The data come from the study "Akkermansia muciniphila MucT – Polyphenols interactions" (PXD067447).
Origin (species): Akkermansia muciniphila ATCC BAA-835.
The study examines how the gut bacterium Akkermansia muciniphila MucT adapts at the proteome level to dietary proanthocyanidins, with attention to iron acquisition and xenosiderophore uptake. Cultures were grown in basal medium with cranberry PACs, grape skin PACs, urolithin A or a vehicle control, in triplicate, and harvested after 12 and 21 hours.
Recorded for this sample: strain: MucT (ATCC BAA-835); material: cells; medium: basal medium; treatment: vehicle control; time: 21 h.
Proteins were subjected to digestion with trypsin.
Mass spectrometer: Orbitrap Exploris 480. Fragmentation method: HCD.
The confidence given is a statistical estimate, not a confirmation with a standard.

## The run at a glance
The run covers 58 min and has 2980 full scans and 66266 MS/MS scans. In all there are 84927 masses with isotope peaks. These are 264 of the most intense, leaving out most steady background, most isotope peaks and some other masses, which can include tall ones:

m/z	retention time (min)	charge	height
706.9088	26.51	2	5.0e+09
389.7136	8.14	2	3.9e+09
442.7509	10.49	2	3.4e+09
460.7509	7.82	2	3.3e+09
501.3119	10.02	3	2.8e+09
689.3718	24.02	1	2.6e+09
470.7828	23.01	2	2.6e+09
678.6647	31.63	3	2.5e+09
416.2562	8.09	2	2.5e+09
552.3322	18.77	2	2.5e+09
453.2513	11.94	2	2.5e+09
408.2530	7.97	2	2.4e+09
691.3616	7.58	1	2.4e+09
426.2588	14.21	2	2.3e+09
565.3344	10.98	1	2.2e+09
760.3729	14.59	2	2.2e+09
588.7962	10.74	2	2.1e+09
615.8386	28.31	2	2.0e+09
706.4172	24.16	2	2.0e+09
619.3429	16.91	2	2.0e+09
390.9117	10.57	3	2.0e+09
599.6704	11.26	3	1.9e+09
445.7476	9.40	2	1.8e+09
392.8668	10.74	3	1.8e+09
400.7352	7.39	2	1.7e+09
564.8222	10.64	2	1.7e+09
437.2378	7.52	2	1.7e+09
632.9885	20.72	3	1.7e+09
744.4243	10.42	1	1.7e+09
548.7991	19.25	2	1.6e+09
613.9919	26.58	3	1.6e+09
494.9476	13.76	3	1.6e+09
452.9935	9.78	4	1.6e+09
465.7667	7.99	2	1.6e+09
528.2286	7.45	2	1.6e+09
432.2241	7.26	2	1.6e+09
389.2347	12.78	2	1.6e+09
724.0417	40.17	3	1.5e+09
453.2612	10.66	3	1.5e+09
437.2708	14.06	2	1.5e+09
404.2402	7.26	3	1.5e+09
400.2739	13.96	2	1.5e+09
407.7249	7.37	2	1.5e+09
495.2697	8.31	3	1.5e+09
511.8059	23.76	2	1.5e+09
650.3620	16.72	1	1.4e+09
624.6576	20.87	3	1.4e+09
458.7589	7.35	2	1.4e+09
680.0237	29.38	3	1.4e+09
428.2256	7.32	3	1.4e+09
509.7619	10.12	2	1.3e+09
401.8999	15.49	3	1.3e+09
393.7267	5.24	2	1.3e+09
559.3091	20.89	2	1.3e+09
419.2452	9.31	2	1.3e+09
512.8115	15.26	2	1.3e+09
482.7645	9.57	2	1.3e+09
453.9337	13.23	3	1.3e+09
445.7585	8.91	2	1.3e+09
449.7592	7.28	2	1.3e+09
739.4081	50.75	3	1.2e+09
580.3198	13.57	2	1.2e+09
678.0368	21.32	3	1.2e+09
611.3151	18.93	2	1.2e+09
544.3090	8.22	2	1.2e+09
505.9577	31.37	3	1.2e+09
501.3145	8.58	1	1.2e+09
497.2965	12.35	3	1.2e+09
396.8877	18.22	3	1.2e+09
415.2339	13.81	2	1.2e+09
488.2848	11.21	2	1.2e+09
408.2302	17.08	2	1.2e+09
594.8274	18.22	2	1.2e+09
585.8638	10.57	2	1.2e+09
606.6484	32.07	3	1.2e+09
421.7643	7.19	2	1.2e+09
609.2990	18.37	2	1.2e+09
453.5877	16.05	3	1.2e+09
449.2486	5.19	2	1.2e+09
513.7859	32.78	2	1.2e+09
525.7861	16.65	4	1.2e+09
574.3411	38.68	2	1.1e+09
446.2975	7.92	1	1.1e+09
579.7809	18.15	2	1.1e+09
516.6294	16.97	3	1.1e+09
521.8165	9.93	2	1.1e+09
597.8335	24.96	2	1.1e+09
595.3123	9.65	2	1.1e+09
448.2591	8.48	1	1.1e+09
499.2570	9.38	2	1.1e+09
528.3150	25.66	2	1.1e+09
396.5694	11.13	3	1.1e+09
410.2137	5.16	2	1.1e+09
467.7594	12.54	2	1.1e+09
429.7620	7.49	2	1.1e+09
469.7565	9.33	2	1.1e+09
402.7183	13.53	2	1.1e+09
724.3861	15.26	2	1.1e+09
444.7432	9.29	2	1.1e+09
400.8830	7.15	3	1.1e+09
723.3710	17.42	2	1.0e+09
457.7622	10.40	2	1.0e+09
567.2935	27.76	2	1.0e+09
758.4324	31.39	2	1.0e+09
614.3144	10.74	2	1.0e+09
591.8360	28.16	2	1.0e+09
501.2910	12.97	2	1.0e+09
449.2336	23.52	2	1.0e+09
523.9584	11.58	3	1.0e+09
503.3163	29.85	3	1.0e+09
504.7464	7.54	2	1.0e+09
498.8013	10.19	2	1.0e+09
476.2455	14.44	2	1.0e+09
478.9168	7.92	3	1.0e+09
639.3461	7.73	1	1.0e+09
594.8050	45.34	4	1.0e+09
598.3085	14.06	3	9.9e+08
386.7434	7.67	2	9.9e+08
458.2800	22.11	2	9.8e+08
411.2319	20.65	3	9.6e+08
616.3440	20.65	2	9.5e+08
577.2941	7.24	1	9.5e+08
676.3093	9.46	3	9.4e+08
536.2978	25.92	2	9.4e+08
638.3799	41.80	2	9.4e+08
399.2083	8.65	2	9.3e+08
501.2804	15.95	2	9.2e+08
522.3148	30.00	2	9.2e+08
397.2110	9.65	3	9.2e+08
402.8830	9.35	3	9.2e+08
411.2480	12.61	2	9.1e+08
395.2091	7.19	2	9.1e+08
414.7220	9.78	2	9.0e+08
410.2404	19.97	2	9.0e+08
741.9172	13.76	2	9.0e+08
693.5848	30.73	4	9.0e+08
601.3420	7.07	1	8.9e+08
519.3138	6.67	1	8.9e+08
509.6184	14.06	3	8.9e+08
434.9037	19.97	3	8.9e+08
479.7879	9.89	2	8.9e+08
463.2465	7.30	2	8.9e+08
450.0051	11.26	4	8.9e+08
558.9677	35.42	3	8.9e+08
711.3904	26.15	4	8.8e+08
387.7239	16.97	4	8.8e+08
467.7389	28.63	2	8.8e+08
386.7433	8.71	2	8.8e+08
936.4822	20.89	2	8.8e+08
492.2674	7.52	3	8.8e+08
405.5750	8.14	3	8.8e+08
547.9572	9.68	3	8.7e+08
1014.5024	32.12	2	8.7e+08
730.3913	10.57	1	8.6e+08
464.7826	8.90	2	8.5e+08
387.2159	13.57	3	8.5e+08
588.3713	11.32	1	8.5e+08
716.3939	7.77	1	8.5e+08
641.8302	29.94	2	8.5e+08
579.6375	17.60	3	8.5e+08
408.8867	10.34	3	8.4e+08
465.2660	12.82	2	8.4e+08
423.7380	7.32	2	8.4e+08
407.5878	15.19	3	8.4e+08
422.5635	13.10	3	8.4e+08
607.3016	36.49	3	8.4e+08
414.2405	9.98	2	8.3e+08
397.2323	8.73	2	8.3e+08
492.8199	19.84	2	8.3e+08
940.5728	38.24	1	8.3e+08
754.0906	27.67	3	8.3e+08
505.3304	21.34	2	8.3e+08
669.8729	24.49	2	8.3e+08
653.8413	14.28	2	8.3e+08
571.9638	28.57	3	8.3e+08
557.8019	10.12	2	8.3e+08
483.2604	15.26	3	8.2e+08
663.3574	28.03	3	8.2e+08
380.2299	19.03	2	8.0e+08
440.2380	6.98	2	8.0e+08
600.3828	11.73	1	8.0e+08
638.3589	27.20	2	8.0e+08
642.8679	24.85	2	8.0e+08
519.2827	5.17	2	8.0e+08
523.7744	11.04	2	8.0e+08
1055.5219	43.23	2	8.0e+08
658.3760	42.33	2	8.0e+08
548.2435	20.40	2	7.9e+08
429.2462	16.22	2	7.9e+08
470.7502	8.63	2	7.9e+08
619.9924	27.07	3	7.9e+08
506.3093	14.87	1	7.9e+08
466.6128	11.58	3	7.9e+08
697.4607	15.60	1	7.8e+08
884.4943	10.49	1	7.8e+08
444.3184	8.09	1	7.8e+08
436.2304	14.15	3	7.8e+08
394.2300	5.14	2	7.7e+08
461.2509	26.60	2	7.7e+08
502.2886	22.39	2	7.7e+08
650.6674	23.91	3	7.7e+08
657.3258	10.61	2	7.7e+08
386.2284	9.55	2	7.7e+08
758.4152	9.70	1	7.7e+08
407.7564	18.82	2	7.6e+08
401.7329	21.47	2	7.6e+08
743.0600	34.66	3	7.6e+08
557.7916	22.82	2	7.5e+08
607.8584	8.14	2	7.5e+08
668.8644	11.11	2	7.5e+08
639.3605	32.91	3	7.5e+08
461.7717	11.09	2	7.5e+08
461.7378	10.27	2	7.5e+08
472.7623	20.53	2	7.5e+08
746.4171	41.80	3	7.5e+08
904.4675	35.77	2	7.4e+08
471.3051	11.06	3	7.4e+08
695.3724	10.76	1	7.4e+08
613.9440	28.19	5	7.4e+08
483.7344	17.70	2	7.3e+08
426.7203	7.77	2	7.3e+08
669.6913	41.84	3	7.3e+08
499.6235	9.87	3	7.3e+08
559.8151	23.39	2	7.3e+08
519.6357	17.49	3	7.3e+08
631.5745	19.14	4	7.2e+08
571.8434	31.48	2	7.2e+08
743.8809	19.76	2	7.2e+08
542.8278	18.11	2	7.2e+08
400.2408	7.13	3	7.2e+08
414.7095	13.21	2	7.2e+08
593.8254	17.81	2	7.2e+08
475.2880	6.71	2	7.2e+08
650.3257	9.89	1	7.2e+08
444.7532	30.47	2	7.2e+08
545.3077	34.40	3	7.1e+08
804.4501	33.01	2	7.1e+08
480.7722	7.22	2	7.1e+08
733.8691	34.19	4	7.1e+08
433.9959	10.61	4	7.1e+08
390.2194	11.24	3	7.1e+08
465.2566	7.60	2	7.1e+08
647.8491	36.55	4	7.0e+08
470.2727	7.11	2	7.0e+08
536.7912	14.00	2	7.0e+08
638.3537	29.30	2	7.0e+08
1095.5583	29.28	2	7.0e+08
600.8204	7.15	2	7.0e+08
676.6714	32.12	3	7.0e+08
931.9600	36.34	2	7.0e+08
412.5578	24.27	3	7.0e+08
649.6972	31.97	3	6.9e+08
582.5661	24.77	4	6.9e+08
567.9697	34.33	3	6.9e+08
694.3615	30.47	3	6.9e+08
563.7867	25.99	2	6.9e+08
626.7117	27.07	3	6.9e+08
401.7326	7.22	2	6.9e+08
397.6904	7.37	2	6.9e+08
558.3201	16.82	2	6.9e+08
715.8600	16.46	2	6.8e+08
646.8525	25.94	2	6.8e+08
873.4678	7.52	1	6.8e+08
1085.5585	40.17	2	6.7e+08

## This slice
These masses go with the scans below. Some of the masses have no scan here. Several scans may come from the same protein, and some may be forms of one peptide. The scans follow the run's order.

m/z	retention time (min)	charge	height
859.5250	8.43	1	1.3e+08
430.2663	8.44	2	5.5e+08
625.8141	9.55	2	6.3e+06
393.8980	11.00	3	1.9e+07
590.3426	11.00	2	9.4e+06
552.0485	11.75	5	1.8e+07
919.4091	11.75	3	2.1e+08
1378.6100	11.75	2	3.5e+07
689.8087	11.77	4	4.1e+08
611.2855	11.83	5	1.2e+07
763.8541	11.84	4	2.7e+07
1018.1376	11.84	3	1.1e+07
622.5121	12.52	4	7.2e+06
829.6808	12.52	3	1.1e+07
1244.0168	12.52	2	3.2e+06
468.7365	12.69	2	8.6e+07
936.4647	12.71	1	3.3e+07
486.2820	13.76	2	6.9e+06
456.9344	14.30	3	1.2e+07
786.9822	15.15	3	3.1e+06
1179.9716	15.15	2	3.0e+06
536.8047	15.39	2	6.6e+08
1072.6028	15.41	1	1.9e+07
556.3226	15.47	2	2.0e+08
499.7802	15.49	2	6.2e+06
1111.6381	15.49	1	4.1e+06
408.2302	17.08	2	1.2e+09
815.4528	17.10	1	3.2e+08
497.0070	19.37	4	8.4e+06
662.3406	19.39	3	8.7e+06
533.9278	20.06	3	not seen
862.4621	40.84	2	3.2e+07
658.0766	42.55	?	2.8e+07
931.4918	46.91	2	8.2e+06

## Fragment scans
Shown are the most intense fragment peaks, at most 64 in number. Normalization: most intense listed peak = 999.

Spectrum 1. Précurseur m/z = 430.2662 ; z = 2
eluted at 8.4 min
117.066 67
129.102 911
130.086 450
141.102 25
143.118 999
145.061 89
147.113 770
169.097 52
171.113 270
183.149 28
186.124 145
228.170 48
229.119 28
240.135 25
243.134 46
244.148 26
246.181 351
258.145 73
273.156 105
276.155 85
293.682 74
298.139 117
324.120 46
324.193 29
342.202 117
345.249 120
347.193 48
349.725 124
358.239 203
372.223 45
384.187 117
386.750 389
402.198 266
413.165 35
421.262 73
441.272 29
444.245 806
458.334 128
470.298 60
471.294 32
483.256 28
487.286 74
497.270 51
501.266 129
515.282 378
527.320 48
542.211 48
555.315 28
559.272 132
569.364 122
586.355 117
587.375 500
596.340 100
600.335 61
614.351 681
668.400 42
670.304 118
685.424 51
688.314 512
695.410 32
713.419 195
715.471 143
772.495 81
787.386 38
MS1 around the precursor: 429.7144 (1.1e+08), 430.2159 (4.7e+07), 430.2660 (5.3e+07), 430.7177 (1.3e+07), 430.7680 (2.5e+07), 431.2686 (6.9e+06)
Annotation: 147.113 y1 +K; 246.181 y2 +V; 345.249 y3 +V; 458.334 y4 +I; 587.375 y5 +E; 715.471 y6 +K; 358.239 y6^2; 772.495 y7 +G; 386.750 y7^2; 145.061 b2 +SG; 273.156 b3 +K; 402.198 b4 +E; 515.282 b5 +I; 258.145 b5^2; 614.351 b6 +V; 713.419 b7 +V; 129.102 y1-H2O; 130.086 y1-NH3; 228.170 y2-H2O; 569.364 y5-H2O; 349.725 y6-NH3^2; 384.187 b4-H2O; 497.270 b5-H2O; 596.340 b6-H2O; 695.410 b7-H2O; 117.066 a2; 487.286 a5; 586.355 a6; 685.424 a7; 421.262 parent-H2O^2; 186.124 internal GK; 243.134 internal EI; 324.193 internal EIV-H2O; 342.202 internal EIV; 441.272 internal EIVV; 470.298 internal KEIV
Best candidate: SGKEIVVK
Conf.: 99%
Source protein: Large ribosomal subunit protein bL32 (rpmF, B2UMG0)
Likely co-fragmented peptide: AVEDPAEK (2+, m/z 429.71): 171.113 b2; 276.155 y2; 347.193 y3; 444.245 y4; 559.272 y5; 688.314 y6; 787.386 y7

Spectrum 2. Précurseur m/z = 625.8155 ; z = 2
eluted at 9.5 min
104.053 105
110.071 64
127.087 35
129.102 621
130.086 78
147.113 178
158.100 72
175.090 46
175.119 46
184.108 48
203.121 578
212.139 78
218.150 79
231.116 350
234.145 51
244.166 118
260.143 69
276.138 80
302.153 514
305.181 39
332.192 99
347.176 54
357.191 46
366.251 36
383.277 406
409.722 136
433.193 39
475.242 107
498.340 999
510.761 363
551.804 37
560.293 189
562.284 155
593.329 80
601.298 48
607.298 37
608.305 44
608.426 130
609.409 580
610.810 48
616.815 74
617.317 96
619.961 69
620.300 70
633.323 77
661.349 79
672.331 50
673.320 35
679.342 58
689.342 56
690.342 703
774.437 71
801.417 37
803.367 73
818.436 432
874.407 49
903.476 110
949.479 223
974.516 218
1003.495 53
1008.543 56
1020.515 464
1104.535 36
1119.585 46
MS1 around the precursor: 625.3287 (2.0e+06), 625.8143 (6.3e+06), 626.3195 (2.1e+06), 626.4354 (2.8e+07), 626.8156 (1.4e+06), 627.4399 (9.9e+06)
Annotation: 147.113 y1 +K; 218.150 y2 +A; 332.192 y3 +N; 562.284 y5 +TE; 633.323 y6 +A; 690.342 y7 +G; 818.436 y8 +K; 409.722 y8^2; 949.479 y9 +M; 475.242 y9^2; 1020.515 y10 +A; 510.761 y10^2; 1119.585 y11 +V; 560.293 y11^2; 231.116 b2 +MV; 302.153 b3 +A; 433.193 b4 +M; 689.342 b7 +KGA; 129.102 y1-H2O; 130.086 y1-NH3; 673.320 y7-NH3; 801.417 y8-NH3; 1003.495 y10-NH3; 203.121 a2; 661.349 a7; 616.815 parent-H2O^2; 260.143 internal MK; 104.053 immonium M; 617.317 parent-H2O^2 iso1
Best candidate: MVAMKGATENAK
Conf.: 99%
Source protein: ATP synthase gamma chain (atpG, B2UNX5)

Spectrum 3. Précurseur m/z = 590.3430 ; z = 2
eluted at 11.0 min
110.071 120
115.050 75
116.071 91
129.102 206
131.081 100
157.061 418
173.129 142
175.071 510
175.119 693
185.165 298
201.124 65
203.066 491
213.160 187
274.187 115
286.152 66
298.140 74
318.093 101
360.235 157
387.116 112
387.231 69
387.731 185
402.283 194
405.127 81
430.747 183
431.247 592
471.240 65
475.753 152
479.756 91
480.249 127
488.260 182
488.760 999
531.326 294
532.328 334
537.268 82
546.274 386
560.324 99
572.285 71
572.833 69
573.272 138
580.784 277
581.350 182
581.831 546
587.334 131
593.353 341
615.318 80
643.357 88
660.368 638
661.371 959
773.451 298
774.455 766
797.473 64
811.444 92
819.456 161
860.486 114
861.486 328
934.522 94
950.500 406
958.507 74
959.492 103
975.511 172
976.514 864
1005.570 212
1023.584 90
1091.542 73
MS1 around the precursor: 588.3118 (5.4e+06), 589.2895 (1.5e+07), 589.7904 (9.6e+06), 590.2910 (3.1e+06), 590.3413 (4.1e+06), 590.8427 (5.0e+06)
Annotation: 175.119 y1 +R; 593.353 y5; 213.160 b2 +LV; 587.334 b5 +MSR; 797.473 b7 +PL; 934.522 b8 +H; 1005.570 b9 +A; 819.456 y7-NH3; 950.500 y8-NH3; 475.753 y8-NH3^2; 185.165 a2; 581.831 parent-NH3^2; 110.071 immonium H
Best candidate: LVMSRPLHAR
Conf.: 99%
Source protein: Uncharacterized protein (Amuc_1136, B2UR77)
Likely co-fragmented peptide: SDNSIEEKVR (2+, m/z 588.80): 203.066 b2; 274.187 y2; 402.283 y3; 531.326 y4; 660.368 y5; 773.451 y6; 860.486 y7

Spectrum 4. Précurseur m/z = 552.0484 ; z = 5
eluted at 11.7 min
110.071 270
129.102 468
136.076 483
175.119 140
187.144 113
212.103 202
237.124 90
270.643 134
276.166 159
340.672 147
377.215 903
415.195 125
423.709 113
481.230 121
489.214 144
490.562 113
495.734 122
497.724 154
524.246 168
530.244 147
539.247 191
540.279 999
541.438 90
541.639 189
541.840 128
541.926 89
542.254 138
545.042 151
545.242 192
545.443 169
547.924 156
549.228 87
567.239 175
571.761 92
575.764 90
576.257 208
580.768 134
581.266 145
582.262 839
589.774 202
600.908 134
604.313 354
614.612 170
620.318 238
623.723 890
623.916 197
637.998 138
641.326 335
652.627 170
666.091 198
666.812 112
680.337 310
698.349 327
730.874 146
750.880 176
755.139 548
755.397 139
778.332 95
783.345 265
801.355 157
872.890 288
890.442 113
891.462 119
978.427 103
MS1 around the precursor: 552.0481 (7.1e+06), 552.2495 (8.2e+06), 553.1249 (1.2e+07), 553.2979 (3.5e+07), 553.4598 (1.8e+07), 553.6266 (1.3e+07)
Annotation: 175.119 y1 +R; 276.166 y2 +T; 377.215 y3 +T; 540.279 y4 +Y; 270.643 y4^2; 641.326 y5 +T; 698.349 y6 +G; 801.355 y7 +C; 423.709 b7^2; 495.734 b9^2 +GS; 539.247 b10^2 +S; 589.774 b11^2 +T; 666.812 b13^2 +PG; 490.562 b14^3 +H; 524.246 b15^3 +T; 547.924 b16^3 +A; 872.890 b17^2 +C; 582.262 b17^3; 614.612 b18^3 +P; 978.427 b19^2 +N; 652.627 b19^3; 680.337 y6-H2O; 340.672 y6-H2O^2; 783.345 y7-H2O; 497.724 y9-H2O^2; 549.228 y10-H2O^2; 415.195 b7-NH3^2; 530.244 b10-H2O^2; 580.768 b11-H2O^2; 581.266 b11-NH3^2; 212.103 internal PN; 110.071 immonium H; 136.076 immonium Y
Best candidate: LRKCQNCGSSTPGHTACPNCGTYTTR
Conf.: 99%
Source protein: Large ribosomal subunit protein bL32 (rpmF, B2UMG0)

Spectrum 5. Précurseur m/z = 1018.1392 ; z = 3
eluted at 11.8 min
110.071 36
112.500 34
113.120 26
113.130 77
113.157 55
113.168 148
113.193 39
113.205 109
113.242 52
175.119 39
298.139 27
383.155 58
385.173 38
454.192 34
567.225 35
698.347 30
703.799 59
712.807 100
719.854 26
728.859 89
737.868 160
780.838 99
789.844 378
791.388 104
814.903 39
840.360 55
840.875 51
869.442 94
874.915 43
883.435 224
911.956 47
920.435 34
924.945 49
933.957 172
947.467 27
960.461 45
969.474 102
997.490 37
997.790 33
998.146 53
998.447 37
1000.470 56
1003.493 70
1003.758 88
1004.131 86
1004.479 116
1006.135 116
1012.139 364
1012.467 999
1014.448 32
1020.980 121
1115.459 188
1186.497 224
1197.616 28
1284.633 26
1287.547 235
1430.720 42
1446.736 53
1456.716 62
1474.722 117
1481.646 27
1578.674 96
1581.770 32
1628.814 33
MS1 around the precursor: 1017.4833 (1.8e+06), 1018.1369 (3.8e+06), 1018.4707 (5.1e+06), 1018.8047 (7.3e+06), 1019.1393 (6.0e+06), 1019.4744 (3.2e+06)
Relative to scan 4, the neutral mass is about 296.19 Da heavier. Recurring here: that scan's y1 and y6. Moved by the same mass, divided by the ion's charge: scan 4's b11^2 to 737.868 (b14^2 here), b13^2 to 814.903 (b16^2 here), b17^2 to 1020.980 (b20^2 here).
Annotation: 175.119 y1 +R; 698.347 y6; 1115.459 y10; 1186.497 y11 +A; 1287.547 y12 +T; 712.807 y13^2 +H; 1578.674 y15 +PG; 789.844 y15^2; 840.360 y16^2 +T; 1474.722 b14; 737.868 b14^2; 1628.814 b16 +PG; 814.903 b16^2; 883.435 b17^2 +H; 933.957 b18^2 +T; 969.474 b19^2 +A; 1020.980 b20^2 +C; 703.799 y13-H2O^2; 780.838 y15-H2O^2; 1456.716 b14-H2O; 728.859 b14-H2O^2; 874.915 b17-NH3^2; 924.945 b18-H2O^2; 960.461 b19-H2O^2; 1446.736 a14; 1012.139 parent-H2O^3; 110.071 immonium H; 1012.467 parent-H2O^3 iso1
Best candidate: APKLRKCQNCGSSTPGHTACPNCGTYTTR
Conf.: 90%
Source protein: Large ribosomal subunit protein bL32 (rpmF, B2UMG0)

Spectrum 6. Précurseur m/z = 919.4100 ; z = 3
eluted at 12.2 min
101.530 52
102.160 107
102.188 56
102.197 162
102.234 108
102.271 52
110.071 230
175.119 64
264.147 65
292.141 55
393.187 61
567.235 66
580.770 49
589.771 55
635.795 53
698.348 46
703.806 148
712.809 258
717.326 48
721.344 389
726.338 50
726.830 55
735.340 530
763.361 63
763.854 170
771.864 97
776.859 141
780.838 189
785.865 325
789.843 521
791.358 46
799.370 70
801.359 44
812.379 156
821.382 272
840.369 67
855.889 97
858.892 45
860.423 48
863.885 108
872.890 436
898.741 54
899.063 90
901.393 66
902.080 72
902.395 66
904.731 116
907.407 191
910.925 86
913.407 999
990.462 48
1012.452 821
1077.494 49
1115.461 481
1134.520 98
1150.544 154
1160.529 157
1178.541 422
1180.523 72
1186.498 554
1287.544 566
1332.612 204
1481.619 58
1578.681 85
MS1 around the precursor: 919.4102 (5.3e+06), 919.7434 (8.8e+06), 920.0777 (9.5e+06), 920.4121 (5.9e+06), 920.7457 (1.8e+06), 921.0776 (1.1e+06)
Same neutral mass as scan 4, in a different charge state and at about the same time. Shared peaks include scan 4's b11^2, b17^2, y1, y6 and y7.
Annotation: 175.119 y1 +R; 698.348 y6; 801.359 y7 +C; 1012.452 y9 +PN; 1115.461 y10 +C; 1186.498 y11 +A; 1287.544 y12 +T; 712.809 y13^2 +H; 1481.619 y14 +G; 1578.681 y15 +P; 789.843 y15^2; 840.369 y16^2 +T; 990.462 b9; 1077.494 b10 +S; 1178.541 b11 +T; 589.771 b11^2; 1332.612 b13 +PG; 735.340 b14^2 +H; 785.865 b15^2 +T; 821.382 b16^2 +A; 872.890 b17^2 +C; 703.806 y13-H2O^2; 780.838 y15-H2O^2; 1160.529 b11-H2O; 580.770 b11-H2O^2; 726.338 b14-H2O^2; 726.830 b14-NH3^2; 776.859 b15-H2O^2; 812.379 b16-H2O^2; 863.885 b17-H2O^2; 1150.544 a11; 913.407 parent-H2O^3; 292.141 internal PGH; 393.187 internal TPGH; 567.235 internal PGHTAC; 110.071 immonium H
Best candidate: LRKCQNCGSSTPGHTACPNCGTYTTR
Conf.: 90%
Source protein: Large ribosomal subunit protein bL32 (rpmF, B2UMG0)

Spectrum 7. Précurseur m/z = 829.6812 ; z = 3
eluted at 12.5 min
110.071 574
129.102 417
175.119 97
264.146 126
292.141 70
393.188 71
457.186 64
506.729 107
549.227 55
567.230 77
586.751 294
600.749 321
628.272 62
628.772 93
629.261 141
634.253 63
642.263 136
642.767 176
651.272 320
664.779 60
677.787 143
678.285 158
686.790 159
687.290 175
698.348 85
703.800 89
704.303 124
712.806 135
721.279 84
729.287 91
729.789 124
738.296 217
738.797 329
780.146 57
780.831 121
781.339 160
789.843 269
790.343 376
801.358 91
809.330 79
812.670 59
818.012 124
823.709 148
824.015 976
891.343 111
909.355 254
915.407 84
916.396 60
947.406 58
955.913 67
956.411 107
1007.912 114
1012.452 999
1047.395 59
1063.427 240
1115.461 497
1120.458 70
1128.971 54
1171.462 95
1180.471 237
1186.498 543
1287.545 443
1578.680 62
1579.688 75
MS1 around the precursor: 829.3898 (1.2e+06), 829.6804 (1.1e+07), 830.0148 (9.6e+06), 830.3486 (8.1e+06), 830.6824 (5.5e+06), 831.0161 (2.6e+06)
Relative to scan 4, this peptide measures about 269.18 Da lighter. The peaks in common include scan 4's y1, y6 and y7. Shifted by that mass, divided by the ion's charge: that scan's b17^2 to 738.296 (b15^2 here).
Annotation: 175.119 y1 +R; 698.348 y6; 801.358 y7 +C; 915.407 y8 +N; 1012.452 y9 +P; 506.729 y9^2; 1115.461 y10 +C; 1186.498 y11 +A; 1287.545 y12 +T; 712.806 y13^2 +H; 1578.680 y15 +PG; 789.843 y15^2; 955.913 y19^2; 721.279 b7; 909.355 b9 +ST; 1063.427 b11 +PG; 600.749 b12^2 +H; 651.272 b13^2 +T; 686.790 b14^2 +A; 738.296 b15^2 +C; 549.227 y10-H2O^2; 703.800 y13-H2O^2; 780.831 y15-H2O^2; 1171.462 y23-NH3^2; 457.186 b4-NH3; 891.343 b9-H2O; 642.263 b13-H2O^2; 677.787 b14-H2O^2; 729.287 b15-H2O^2; 1047.395 b21-NH3^2; 292.141 internal PGH; 393.188 internal TPGH; 567.230 internal PGHTAC; 110.071 immonium H; 642.767 b13-H2O^2 iso1; 678.285 b14-H2O^2 iso1; 687.290 b14^2 iso1; 704.303 y13-H2O^2 iso1; 729.789 b15-H2O^2 iso1; 738.797 b15^2 iso1; 781.339 y15-H2O^2 iso1; 790.343 y15^2 iso1; 956.411 y19^2 iso1; 1579.688 y15 iso1
Best candidate: KCQNCGSSTPGHTACPNCGTYTTR
Conf.: 99%
Source protein: Large ribosomal subunit protein bL32 (rpmF, B2UMG0)

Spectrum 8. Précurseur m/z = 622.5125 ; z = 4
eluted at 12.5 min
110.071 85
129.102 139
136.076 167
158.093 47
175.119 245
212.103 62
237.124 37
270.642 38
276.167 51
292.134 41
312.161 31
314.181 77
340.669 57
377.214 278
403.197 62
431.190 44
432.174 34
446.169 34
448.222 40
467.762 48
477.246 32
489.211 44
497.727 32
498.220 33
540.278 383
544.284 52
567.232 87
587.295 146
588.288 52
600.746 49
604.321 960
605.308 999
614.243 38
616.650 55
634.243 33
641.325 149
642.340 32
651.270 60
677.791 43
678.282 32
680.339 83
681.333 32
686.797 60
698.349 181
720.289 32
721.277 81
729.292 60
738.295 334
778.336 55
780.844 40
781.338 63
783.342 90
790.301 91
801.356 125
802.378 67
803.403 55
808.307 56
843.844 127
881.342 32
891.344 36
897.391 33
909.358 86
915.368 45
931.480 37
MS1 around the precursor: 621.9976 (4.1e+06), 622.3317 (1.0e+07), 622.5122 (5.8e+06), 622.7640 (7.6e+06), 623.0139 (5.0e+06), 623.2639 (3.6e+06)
Same neutral mass as scan 7, at another charge and at about the same time. The peaks in common include scan 7's b7, b9, b12^2, b13^2, b15^2, y1, y6 and y7.
Annotation: 175.119 y1 +R; 276.167 y2 +T; 377.214 y3 +T; 540.278 y4 +Y; 270.642 y4^2; 641.325 y5 +T; 698.349 y6 +G; 801.356 y7 +C; 634.243 b6; 721.277 b7 +S; 808.307 b8 +S; 909.358 b9 +T; 600.746 b12^2 +PGH; 651.270 b13^2 +T; 738.295 b15^2 +AC; 843.844 b17^2 +PN; 158.093 y1-NH3; 312.161 y5-H2O^2; 680.339 y6-H2O; 340.669 y6-H2O^2; 783.342 y7-H2O; 897.391 y8-H2O; 497.727 y9-H2O^2; 498.220 y9-NH3^2; 780.844 y15-H2O^2; 790.301 b8-H2O; 891.344 b9-H2O; 677.791 b14-H2O^2; 678.282 b14-NH3^2; 729.292 b15-H2O^2; 212.103 internal PN; 567.232 internal PGHTAC; 110.071 immonium H; 136.076 immonium Y
Best candidate: KCQNCGSSTPGHTACPNCGTYTTR
Conf.: 99%
Source protein: Large ribosomal subunit protein bL32 (rpmF, B2UMG0)

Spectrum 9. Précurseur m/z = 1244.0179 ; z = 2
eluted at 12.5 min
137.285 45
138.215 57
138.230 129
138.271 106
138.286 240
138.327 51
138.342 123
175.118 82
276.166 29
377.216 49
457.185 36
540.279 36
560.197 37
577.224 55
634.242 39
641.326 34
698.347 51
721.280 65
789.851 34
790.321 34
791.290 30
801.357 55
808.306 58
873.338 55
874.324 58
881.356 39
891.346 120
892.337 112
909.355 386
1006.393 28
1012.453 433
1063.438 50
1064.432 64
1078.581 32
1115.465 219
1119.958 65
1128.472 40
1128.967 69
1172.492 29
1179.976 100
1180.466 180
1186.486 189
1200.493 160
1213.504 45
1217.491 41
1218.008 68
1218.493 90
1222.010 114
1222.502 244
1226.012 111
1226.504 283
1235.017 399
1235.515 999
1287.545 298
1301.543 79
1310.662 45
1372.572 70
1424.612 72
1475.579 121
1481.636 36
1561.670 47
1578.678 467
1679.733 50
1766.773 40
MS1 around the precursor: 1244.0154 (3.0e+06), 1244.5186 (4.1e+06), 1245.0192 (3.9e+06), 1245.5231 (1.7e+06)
The same neutral mass as scan 8, in a different charge state and at about the same time. The peaks in common include scan 8's b9, y1, y2, y3, y4, y5, y6 and y7.
Annotation: 175.118 y1 +R; 276.166 y2 +T; 377.216 y3 +T; 540.279 y4 +Y; 641.326 y5 +T; 698.347 y6 +G; 801.357 y7 +C; 1012.453 y9 +PN; 1115.465 y10 +C; 1186.486 y11 +A; 1287.545 y12 +T; 1424.612 y13 +H; 1481.636 y14 +G; 1578.678 y15 +P; 789.851 y15^2; 1679.733 y16 +T; 1766.773 y17 +S; 1064.432 y21^2; 1128.472 y22^2 +Q; 1179.976 y23^2 +C; 577.224 b5; 634.242 b6 +G; 721.280 b7 +S; 808.306 b8 +S; 909.355 b9 +T; 1006.393 b10 +P; 1063.438 b11 +G; 1200.493 b12 +H; 1301.543 b13 +T; 1372.572 b14 +A; 1475.579 b15 +C; 1561.670 y15-NH3; 1119.958 y22-NH3^2; 457.185 b4-NH3; 560.197 b5-NH3; 791.290 b8-NH3; 891.346 b9-H2O; 892.337 b9-NH3; 881.356 a9; 1172.492 a12; 1235.017 parent-H2O^2; 1235.515 parent-NH3^2; 1128.967 y22^2 iso1
Best candidate: KCQNCGSSTPGHTACPNCGTYTTR
Conf.: 99%
Source protein: Large ribosomal subunit protein bL32 (rpmF, B2UMG0)

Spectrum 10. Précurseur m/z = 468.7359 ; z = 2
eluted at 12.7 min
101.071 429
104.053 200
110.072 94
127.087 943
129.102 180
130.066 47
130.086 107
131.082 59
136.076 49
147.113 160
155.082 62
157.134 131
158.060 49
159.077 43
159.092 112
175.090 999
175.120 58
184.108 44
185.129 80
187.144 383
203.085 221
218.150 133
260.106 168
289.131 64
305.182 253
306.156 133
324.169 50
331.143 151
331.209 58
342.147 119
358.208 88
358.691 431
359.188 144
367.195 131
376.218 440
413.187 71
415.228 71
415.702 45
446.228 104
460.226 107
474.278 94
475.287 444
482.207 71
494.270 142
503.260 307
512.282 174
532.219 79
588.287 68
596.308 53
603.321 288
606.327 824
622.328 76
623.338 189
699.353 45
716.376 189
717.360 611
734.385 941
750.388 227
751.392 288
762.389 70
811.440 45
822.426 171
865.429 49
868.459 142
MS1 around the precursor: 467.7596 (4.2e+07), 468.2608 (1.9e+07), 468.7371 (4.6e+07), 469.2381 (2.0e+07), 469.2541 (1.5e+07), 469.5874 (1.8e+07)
Annotation: 147.113 y1 +K; 218.150 y2 +A; 305.182 y3 +S; 376.218 y4 +A; 475.287 y5 +V; 606.327 y6 +M; 734.385 y7 +Q; 865.429 y8 +M; 203.085 b2 +AM; 331.143 b3 +Q; 129.102 y1-H2O; 130.086 y1-NH3; 358.208 y4-H2O; 359.188 y4-NH3; 716.376 y7-H2O; 717.360 y7-NH3; 358.691 y7-H2O^2; 175.090 a2; 460.226 parent-NH3^2; 131.082 internal AS-CO; 159.077 internal AS; 260.106 internal MQ; 101.071 immonium Q; 104.053 immonium M
Best candidate: AMQMVASAK
Conf.: 99%
Source protein: ATP synthase gamma chain (atpG, B2UNX5)
Likely co-fragmented peptide: LAQQYGVR (2+, m/z 467.76): 175.120 y1; 185.129 b2; 331.209 y3; 494.270 y4; 622.328 y5; 750.388 y6

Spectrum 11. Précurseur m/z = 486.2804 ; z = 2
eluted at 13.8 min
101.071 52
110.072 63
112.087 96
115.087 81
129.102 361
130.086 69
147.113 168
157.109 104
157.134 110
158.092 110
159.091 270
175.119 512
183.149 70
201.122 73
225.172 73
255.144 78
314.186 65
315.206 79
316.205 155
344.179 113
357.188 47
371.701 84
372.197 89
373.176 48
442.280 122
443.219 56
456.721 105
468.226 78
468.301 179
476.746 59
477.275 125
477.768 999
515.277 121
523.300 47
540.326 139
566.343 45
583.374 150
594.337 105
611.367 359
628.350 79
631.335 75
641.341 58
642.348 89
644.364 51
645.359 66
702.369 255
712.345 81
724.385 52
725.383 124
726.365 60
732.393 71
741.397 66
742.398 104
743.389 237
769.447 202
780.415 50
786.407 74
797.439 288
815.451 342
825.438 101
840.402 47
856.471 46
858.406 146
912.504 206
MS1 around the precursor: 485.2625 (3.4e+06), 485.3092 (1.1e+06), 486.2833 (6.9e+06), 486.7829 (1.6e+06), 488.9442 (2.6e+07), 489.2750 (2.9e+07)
Annotation: 175.119 y1 +R; 631.335 y5; 702.369 y6 +A; 815.451 y7 +L; 540.326 b5; 611.367 b6 +A; 797.439 b7 +W; 157.109 y1-H2O; 158.092 y1-NH3; 523.300 b5-NH3; 594.337 b6-NH3; 780.415 b7-NH3; 769.447 a7; 477.275 parent-H2O^2; 477.768 parent-NH3^2; 101.071 immonium Q; 112.087 immonium R-NH3; 159.091 immonium W
Best candidate: RLAAQAWR
Conf.: 99%
Source protein: Large ribosomal subunit protein bL32 (rpmF, B2UMG0)

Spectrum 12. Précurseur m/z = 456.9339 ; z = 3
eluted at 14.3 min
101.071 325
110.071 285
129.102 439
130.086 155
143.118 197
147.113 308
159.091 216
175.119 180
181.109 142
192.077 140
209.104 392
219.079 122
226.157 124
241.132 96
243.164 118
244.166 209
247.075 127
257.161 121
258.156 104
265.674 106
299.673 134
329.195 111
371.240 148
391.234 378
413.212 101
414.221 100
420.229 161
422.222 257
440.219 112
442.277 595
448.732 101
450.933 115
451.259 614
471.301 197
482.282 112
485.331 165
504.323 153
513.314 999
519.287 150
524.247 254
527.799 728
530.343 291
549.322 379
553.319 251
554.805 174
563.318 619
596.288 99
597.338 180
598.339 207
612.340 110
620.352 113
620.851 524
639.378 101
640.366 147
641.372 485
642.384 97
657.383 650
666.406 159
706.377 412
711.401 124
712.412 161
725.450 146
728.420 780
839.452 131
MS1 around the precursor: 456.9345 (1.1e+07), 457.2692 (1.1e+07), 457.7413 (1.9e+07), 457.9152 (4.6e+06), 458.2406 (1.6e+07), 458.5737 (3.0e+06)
Annotation: 147.113 y1 +K; 244.166 y2 +P; 471.301 y4 +RA; 657.383 y5 +W; 329.195 y5^2; 728.420 y6 +A; 258.156 b2 +TR; 371.240 b3 +L; 442.277 b4 +A; 513.314 b5 +A; 257.161 b5^2; 641.372 b6 +Q; 712.412 b7 +A; 527.799 b9^2 +WR; 563.318 b10^2 +A; 129.102 y1-H2O; 130.086 y1-NH3; 226.157 y2-H2O; 711.401 y6-NH3; 839.452 y7-NH3; 420.229 y7-NH3^2; 241.132 b2-NH3; 519.287 b9-NH3^2; 554.805 b10-NH3^2; 450.933 parent-H2O^3; 451.259 parent-NH3^3; 101.071 immonium Q; 159.091 immonium W
Best candidate: TRLAAQAWRAPK
Conf.: 99%
Source protein: Large ribosomal subunit protein bL32 (rpmF, B2UMG0)

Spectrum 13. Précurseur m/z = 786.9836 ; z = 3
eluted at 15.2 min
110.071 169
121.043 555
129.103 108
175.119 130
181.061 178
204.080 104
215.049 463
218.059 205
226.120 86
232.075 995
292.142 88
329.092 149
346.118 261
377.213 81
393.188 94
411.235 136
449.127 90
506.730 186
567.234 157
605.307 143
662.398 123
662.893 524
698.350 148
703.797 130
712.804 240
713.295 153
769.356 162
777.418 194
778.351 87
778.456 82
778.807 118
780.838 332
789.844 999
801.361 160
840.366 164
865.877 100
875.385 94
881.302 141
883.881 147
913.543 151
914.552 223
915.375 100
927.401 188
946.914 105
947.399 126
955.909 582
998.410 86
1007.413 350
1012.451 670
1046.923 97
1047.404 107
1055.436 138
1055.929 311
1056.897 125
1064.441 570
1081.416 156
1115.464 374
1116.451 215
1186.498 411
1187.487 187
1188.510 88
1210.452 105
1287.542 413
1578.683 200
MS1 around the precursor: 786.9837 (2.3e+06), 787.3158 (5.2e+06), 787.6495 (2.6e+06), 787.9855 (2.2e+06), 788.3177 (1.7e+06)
Compared with scan 8, the neutral mass is about 128.09 Da lighter. Recurring here: that scan's y1, y3, y6 and y7.
Annotation: 175.119 y1 +R; 377.213 y3 +TT; 698.350 y6 +GTY; 801.361 y7 +C; 1012.451 y9 +PN; 506.730 y9^2; 1115.464 y10 +C; 1186.498 y11 +A; 1287.542 y12 +T; 712.804 y13^2 +H; 1578.683 y15 +PG; 789.844 y15^2; 840.366 y16^2 +T; 883.881 y17^2 +S; 927.401 y18^2 +S; 955.909 y19^2 +G; 1007.413 y20^2 +C; 1064.441 y21^2 +N; 232.075 b2 +CQ; 346.118 b3 +N; 449.127 b4 +C; 703.797 y13-H2O^2; 780.838 y15-H2O^2; 946.914 y19-H2O^2; 947.399 y19-NH3^2; 998.410 y20-H2O^2; 1055.436 y21-H2O^2; 1055.929 y21-NH3^2; 215.049 b2-NH3; 329.092 b3-NH3; 204.080 a2; 218.059 internal NC; 292.142 internal PGH; 393.188 internal TPGH; 567.234 internal PGHTAC; 110.071 immonium H
Best candidate: CQNCGSSTPGHTACPNCGTYTTR
Conf.: 99%
Source protein: Large ribosomal subunit protein bL32 (rpmF, B2UMG0)

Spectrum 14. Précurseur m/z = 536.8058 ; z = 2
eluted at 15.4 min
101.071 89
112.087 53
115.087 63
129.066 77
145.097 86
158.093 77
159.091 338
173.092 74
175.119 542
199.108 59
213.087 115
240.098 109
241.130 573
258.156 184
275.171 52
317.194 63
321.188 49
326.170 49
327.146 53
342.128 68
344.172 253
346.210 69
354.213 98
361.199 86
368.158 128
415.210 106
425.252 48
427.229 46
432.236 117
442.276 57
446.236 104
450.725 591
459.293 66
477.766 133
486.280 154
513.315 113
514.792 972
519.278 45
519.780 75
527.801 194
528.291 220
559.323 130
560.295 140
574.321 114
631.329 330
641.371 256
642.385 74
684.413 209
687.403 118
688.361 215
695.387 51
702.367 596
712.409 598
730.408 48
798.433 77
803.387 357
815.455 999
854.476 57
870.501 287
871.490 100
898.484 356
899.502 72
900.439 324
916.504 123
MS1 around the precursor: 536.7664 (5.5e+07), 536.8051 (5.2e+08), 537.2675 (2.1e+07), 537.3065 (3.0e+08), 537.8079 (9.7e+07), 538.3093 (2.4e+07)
Compared with scan 11, this peptide measures about 101.05 Da heavier. The peaks in common include scan 11's y1, y5, y6 and y7. Shifted by that mass: scan 11's b5 to 641.371 (b6 here), b6 to 712.409 (b7 here), b7 to 898.484 (b8 here).
Annotation: 175.119 y1 +R; 361.199 y2 +W; 432.236 y3 +A; 560.295 y4 +Q; 631.329 y5 +A; 702.367 y6 +A; 815.455 y7 +L; 486.280 y8^2 +R; 258.156 b2 +TR; 442.276 b4 +LA; 513.315 b5 +A; 641.371 b6 +Q; 321.188 b6^2; 712.409 b7 +A; 898.484 b8 +W; 158.093 y1-NH3; 344.172 y2-NH3; 415.210 y3-NH3; 798.433 y7-NH3; 477.766 y8-NH3^2; 241.130 b2-NH3; 354.213 b3-NH3; 425.252 b4-NH3; 695.387 b7-NH3; 684.413 a7; 527.801 parent-H2O^2; 528.291 parent-NH3^2; 101.071 immonium Q; 112.087 immonium R-NH3; 159.091 immonium W
Best candidate: TRLAAQAWR
Conf.: 99%
Source protein: Large ribosomal subunit protein bL32 (rpmF, B2UMG0)
Likely co-fragmented peptide: ATPDELEAAR (2+, m/z 536.77): 173.092 b2; 317.194 y3; 446.236 y4; 559.323 y5; 688.361 y6; 803.387 y7; 900.439 y8

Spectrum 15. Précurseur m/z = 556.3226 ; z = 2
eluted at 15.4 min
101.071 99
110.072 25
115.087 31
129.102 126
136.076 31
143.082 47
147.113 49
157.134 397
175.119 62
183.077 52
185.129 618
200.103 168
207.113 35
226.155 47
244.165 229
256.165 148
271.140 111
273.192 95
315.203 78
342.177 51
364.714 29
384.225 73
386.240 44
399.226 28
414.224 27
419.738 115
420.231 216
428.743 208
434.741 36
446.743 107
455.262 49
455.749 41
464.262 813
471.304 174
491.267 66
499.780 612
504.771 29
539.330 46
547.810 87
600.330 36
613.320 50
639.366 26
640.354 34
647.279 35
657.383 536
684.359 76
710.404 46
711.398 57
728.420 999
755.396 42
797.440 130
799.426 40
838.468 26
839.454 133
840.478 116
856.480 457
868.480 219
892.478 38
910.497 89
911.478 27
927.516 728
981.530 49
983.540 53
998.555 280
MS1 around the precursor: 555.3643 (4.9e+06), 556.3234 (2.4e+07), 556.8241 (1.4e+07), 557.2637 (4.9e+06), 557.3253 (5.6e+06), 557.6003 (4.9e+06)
Compared with scan 12, the neutral mass is about 257.15 Da lighter. Recurring here: that scan's y1, y2, y4, y5 and y6. Shifted by that mass, divided by the ion's charge: that scan's b4 to 185.129 (b2 here), b5 to 256.165 (b3 here), b6 to 384.225 (b4 here), b7 to 455.262 (b5 here), b9^2 to 399.226 (b7^2 here).
Annotation: 147.113 y1 +K; 244.165 y2 +P; 315.203 y3 +A; 471.304 y4 +R; 657.383 y5 +W; 728.420 y6 +A; 364.714 y6^2; 856.480 y7 +Q; 428.743 y7^2; 927.516 y8 +A; 464.262 y8^2; 998.555 y9 +A; 499.780 y9^2; 185.129 b2 +LA; 256.165 b3 +A; 384.225 b4 +Q; 455.262 b5 +A; 797.440 b7 +WR; 399.226 b7^2; 868.480 b8 +A; 434.741 b8^2; 129.102 y1-H2O; 226.155 y2-H2O; 640.354 y5-NH3; 711.398 y6-NH3; 839.454 y7-NH3; 420.231 y7-NH3^2; 910.497 y8-NH3; 455.749 y8-NH3^2; 981.530 y9-NH3; 491.267 y9-NH3^2; 157.134 a2; 840.478 a8; 547.810 parent-NH3^2; 115.087 internal AA-CO; 143.082 internal AA; 200.103 internal AQ; 271.140 internal AAQ; 342.177 internal AAQA; 414.224 internal AWR; 101.071 immonium Q
Best candidate: LAAQAWRAPK
Conf.: 99%
Source protein: Large ribosomal subunit protein bL32 (rpmF, B2UMG0)

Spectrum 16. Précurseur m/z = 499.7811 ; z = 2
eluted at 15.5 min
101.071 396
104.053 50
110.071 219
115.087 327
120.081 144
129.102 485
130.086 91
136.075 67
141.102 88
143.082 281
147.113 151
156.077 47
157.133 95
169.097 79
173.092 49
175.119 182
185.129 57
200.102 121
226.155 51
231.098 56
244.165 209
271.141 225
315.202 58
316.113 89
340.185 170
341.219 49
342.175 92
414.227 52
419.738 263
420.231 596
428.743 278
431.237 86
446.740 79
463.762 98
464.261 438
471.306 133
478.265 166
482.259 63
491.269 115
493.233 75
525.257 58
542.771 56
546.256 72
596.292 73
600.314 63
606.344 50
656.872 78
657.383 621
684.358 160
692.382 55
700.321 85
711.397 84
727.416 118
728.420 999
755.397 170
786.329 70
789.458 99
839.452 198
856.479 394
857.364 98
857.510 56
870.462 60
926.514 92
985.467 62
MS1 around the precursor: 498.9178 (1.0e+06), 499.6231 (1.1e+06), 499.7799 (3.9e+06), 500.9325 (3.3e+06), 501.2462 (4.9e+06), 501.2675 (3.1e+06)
Against scan 15, this peptide measures about 113.08 Da lighter. The two peak together, so the shorter may have broken off the longer in the ion source. Shared peaks include scan 15's y2, y3, y4, y5, y6, y7, y7^2 and y8^2. Moved by the same mass: scan 15's b3 to 143.082 (b2 here), b4 to 271.141 (b3 here), b5 to 342.175 (b4 here), b7 to 684.358 (b6 here), b8 to 755.397 (b7 here).
Annotation: 147.113 y1 +K; 244.165 y2 +P; 315.202 y3 +A; 471.306 y4 +R; 657.383 y5 +W; 728.420 y6 +A; 856.479 y7 +Q; 428.743 y7^2; 464.261 y8^2 +A; 143.082 b2 +AA; 271.141 b3 +Q; 342.175 b4 +A; 684.358 b6 +WR; 755.397 b7 +A; 129.102 y1-H2O; 130.086 y1-NH3; 226.155 y2-H2O; 711.397 y6-NH3; 839.452 y7-NH3; 420.231 y7-NH3^2; 115.087 a2; 491.269 parent-NH3^2; 141.102 internal AP-CO; 169.097 internal AP; 200.102 internal AQ; 414.227 internal AWR; 101.071 immonium Q
Best candidate: AAQAWRAPK
Conf.: 99%
Source protein: Large ribosomal subunit protein bL32 (rpmF, B2UMG0)

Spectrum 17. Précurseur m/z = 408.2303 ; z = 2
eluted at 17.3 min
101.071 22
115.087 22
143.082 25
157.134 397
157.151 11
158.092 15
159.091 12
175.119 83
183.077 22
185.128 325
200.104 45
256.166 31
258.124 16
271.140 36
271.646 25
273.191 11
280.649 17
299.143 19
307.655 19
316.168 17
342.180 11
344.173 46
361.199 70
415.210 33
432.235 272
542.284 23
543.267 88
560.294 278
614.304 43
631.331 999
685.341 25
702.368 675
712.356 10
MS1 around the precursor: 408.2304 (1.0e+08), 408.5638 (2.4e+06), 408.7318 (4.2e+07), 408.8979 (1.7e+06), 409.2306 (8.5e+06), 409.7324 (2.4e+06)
Against scan 11, the neutral mass is about 156.10 Da lighter. Recurring here: scan 11's y1, y5 and y6.
Annotation: 175.119 y1 +R; 361.199 y2 +W; 432.235 y3 +A; 560.294 y4 +Q; 280.649 y4^2; 631.331 y5 +A; 316.168 y5^2; 702.368 y6 +A; 185.128 b2 +LA; 256.166 b3 +A; 158.092 y1-NH3; 344.173 y2-NH3; 415.210 y3-NH3; 542.284 y4-H2O; 543.267 y4-NH3; 614.304 y5-NH3; 307.655 y5-NH3^2; 685.341 y6-NH3; 157.134 a2; 115.087 internal AA-CO; 143.082 internal AA; 200.104 internal AQ; 258.124 internal AW; 271.140 internal AAQ; 342.180 internal AAQA; 101.071 immonium Q; 159.091 immonium W
Best candidate: LAAQAWR
Conf.: 99%
Source protein: Large ribosomal subunit protein bL32 (rpmF, B2UMG0)

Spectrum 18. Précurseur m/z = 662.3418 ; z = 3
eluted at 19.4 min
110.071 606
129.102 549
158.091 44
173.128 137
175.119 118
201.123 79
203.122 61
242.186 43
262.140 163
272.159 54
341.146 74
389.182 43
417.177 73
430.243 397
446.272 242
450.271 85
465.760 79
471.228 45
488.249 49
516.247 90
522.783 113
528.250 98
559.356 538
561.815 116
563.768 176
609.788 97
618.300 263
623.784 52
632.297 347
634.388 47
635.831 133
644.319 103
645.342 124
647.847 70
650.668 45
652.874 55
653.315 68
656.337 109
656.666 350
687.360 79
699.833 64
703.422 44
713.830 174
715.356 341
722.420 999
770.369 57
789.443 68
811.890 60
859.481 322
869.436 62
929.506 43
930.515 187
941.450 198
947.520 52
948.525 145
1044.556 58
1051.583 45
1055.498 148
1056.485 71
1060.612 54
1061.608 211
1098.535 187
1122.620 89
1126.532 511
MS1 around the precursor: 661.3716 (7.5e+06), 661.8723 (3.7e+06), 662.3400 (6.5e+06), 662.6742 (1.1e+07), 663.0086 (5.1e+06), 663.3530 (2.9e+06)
Annotation: 175.119 y1 +R; 446.272 y4 +TIG; 559.356 y5 +I; 722.420 y6 +Y; 859.481 y7 +H; 430.243 y7^2; 930.515 y8 +A; 465.760 y8^2; 1044.556 y9 +N; 522.783 y9^2; 635.831 y11^2 +PE; 644.319 b5; 715.356 b6 +A; 941.450 b8 +PE; 471.228 b8^2; 1055.498 b9 +N; 528.250 b9^2; 1126.532 b10 +A; 563.768 b10^2; 632.297 b11^2 +H; 713.830 b12^2 +Y; 770.369 b13^2 +I; 158.091 y1-NH3; 869.436 y15-NH3^2; 623.784 b11-NH3^2; 811.890 b14-H2O^2; 203.122 a2; 687.360 a6; 1098.535 a10; 656.337 parent-H2O^3; 656.666 parent-NH3^3; 272.159 internal TIG; 341.146 internal PEN; 110.071 immonium H
Best candidate: MVREQAPENAHYITIGR
Conf.: 99%
Source protein: ATP synthase gamma chain (atpG, B2UNX5)

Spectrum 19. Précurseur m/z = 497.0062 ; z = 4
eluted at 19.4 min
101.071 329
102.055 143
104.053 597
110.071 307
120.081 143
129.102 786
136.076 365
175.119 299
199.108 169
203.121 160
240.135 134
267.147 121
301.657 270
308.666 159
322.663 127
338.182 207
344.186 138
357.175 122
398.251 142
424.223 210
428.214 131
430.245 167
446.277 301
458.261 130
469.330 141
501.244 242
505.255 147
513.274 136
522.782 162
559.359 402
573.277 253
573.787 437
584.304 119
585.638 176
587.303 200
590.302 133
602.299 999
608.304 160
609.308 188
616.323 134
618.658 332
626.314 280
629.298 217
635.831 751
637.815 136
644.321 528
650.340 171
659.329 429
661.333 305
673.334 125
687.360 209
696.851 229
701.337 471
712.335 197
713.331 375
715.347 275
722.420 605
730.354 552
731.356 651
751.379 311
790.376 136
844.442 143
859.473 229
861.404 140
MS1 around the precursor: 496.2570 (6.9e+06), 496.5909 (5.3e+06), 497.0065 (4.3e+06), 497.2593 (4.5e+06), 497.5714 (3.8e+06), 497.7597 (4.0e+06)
The same neutral mass as scan 18, at another charge and at about the same time. Recurring here: that scan's y1, y4, y5, y6, y7, y7^2, y9^2 and y11^2.
Annotation: 175.119 y1 +R; 446.277 y4 +TIG; 559.359 y5 +I; 722.420 y6 +Y; 859.473 y7 +H; 430.245 y7^2; 522.782 y9^2 +NA; 587.303 y10^2 +E; 635.831 y11^2 +P; 424.223 y11^3; 585.638 y15^3; 618.658 y16^3 +V; 644.321 b5; 322.663 b5^2; 715.347 b6 +A; 626.314 b5-H2O; 203.121 a2; 616.323 a5; 687.360 a6; 513.274 internal VREQ; 101.071 immonium Q; 102.055 immonium E; 104.053 immonium M; 110.071 immonium H; 136.076 immonium Y
Best candidate: MVREQAPENAHYITIGR
Conf.: 99%
Source protein: ATP synthase gamma chain (atpG, B2UNX5)
Likely co-fragmented peptide: RWTEQMGPQMAR (3+, m/z 497.57): 505.255 y4; 573.277 b4; 659.329 y6; 701.337 b5

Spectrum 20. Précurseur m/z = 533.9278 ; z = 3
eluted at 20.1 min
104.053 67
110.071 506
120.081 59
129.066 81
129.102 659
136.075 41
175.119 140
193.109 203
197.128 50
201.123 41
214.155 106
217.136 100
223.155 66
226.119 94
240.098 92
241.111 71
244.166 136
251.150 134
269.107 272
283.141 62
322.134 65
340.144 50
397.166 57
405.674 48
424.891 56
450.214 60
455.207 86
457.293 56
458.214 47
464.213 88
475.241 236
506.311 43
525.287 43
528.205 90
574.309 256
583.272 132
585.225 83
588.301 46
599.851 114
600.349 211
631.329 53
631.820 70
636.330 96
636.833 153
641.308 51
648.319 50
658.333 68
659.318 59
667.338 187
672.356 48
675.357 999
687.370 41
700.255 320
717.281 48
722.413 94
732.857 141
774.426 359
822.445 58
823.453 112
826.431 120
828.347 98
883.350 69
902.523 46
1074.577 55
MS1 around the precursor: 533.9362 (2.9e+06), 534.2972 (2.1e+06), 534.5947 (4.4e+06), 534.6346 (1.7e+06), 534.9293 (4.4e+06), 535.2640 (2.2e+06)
Annotation: 175.119 y1 +R; 722.413 y6; 636.330 y11^2; 240.098 b2-H2O; 110.071 immonium H; 136.075 immonium Y
Best candidate: EQAPEN[+0.9840]AHYITIGR
Conf.: 20%
Also possible: QEEGGLYMFRGGVR selected as M+1 10%; none of these 70%
Source protein: ATP synthase gamma chain (atpG, B2UNX5), if the peptide is right

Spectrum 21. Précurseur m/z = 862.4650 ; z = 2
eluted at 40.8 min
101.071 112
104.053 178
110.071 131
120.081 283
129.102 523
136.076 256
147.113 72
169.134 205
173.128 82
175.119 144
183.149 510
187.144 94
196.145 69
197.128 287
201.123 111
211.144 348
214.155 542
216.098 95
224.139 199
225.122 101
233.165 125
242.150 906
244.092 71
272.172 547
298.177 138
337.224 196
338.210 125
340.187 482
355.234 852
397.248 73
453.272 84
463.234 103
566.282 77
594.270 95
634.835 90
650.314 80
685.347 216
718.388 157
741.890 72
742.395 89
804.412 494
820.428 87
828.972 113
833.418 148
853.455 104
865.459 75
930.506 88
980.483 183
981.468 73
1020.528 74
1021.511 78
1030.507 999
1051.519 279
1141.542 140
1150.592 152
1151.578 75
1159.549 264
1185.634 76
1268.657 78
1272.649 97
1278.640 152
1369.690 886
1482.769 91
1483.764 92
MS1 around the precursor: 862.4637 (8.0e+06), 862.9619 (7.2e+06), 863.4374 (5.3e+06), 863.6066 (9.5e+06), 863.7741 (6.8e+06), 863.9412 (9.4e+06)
Annotation: 147.113 y1 +K; 463.234 y4 +NMA; 594.270 y5 +M; 804.412 y7 +PL; 1030.507 y9 +PE; 1159.549 y10 +E; 1369.690 y12 +PI; 685.347 y12^2; 1482.769 y13 +L; 741.890 y13^2; 242.150 b2 +QL; 355.234 b3 +L; 129.102 y1-H2O; 201.123 y2-NH3; 1141.542 y10-H2O; 224.139 b2-H2O; 225.122 b2-NH3; 337.224 b3-H2O; 338.210 b3-NH3; 101.071 a1; 214.155 a2; 853.455 parent-H2O^2; 183.149 internal LP-CO; 211.144 internal LP; 340.187 internal PIE; 453.272 internal LPIE; 566.282 internal PIEPE; 104.053 immonium M; 742.395 y13^2 iso1; 1483.764 y13 iso1
Best candidate: QLLPIEPEPLMNMAK
Conf.: 99%
Source protein: ATP synthase gamma chain (atpG, B2UNX5)

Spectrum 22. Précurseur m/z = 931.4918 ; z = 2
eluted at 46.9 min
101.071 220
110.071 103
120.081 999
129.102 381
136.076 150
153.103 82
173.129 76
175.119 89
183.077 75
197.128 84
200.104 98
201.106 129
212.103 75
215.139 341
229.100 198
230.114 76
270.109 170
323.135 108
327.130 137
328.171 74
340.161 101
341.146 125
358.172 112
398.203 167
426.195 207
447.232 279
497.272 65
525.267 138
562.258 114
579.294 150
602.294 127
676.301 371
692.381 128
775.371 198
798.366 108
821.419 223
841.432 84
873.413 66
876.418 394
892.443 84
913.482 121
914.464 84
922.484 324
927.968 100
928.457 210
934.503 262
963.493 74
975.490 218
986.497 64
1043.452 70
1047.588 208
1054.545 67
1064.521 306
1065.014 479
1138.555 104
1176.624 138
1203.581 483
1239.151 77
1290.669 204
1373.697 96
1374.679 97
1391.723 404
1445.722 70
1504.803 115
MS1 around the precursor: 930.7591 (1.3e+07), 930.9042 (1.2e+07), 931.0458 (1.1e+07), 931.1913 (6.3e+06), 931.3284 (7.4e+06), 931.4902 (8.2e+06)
Annotation: 175.119 y1 +R; 579.294 y5; 692.381 y6 +I; 821.419 y7 +E; 934.503 y8 +L; 1047.588 y9 +L; 1176.624 y10 +E; 1290.669 y11 +N; 1391.723 y12 +T; 1504.803 y13 +I; 230.114 b2 +QT; 358.172 b3 +Q; 212.103 b2-H2O; 340.161 b3-H2O; 341.146 b3-NH3; 798.366 b7-NH3; 101.071 a1; 922.484 parent-H2O^2
Best candidate: QTQITNELLEITTAMR
Conf.: 99%
Source protein: ATP synthase gamma chain (atpG, B2UNX5)

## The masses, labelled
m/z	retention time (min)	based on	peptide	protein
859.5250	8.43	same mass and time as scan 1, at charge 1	SGKEIVVK	rpmF
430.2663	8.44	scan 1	SGKEIVVK	rpmF
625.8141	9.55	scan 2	MVAMKGATENAK	atpG
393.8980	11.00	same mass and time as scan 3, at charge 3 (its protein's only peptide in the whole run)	LVMSRPLHAR	Uncharacterized protein (B2UR77) (rests on one peptide)
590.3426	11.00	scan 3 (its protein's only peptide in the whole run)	LVMSRPLHAR	Uncharacterized protein (B2UR77) (rests on one peptide)
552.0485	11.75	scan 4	LRKCQNCGSSTPGHTACPNCGTYTTR	rpmF
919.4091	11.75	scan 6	LRKCQNCGSSTPGHTACPNCGTYTTR	rpmF
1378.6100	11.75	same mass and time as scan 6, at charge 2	LRKCQNCGSSTPGHTACPNCGTYTTR	rpmF
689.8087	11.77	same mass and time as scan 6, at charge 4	LRKCQNCGSSTPGHTACPNCGTYTTR	rpmF
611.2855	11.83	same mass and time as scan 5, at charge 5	APKLRKCQNCGSSTPGHTACPNCGTYTTR	rpmF
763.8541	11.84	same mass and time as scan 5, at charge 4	APKLRKCQNCGSSTPGHTACPNCGTYTTR	rpmF
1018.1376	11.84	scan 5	APKLRKCQNCGSSTPGHTACPNCGTYTTR	rpmF
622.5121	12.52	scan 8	KCQNCGSSTPGHTACPNCGTYTTR	rpmF
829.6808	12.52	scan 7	KCQNCGSSTPGHTACPNCGTYTTR	rpmF
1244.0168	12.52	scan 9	KCQNCGSSTPGHTACPNCGTYTTR	rpmF
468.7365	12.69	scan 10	AMQMVASAK	atpG
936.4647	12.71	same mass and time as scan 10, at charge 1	AMQMVASAK	atpG
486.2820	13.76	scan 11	RLAAQAWR	rpmF
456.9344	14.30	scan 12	TRLAAQAWRAPK	rpmF
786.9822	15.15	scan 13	CQNCGSSTPGHTACPNCGTYTTR	rpmF
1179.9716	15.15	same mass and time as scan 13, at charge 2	CQNCGSSTPGHTACPNCGTYTTR	rpmF
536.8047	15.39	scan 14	TRLAAQAWR	rpmF
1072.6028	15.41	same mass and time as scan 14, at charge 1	TRLAAQAWR	rpmF
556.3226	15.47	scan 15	LAAQAWRAPK	rpmF
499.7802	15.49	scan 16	AAQAWRAPK	rpmF
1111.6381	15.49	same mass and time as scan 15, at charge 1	LAAQAWRAPK	rpmF
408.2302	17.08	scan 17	LAAQAWR	rpmF
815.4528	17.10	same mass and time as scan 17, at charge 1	LAAQAWR	rpmF
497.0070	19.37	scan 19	MVREQAPENAHYITIGR	atpG
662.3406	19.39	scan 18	MVREQAPENAHYITIGR	atpG
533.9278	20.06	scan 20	EQAPEN[+0.9840]AHYITIGR (only a guess)	atpG, if the peptide is right
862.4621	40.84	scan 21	QLLPIEPEPLMNMAK	atpG
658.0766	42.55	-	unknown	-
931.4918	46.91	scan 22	QTQITNELLEITTAMR	atpG

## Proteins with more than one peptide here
- Scans 1, 4, 5, 6, 7, 8, 9, 11, 12, 13, 14, 15, 16 and 17: 11 peptides of Large ribosomal subunit protein bL32 (rpmF, B2UMG0). These scans cover residues 15-60 of its 63 residues.
- Scans 2, 10, 18, 19, 21 and 22: 5 peptides of ATP synthase gamma chain (atpG, B2UNX5). These scans cover residues 23-31, 97-113, 179-193, 246-257 and 272-287 of its 290 residues. Scan 20 may belong here too.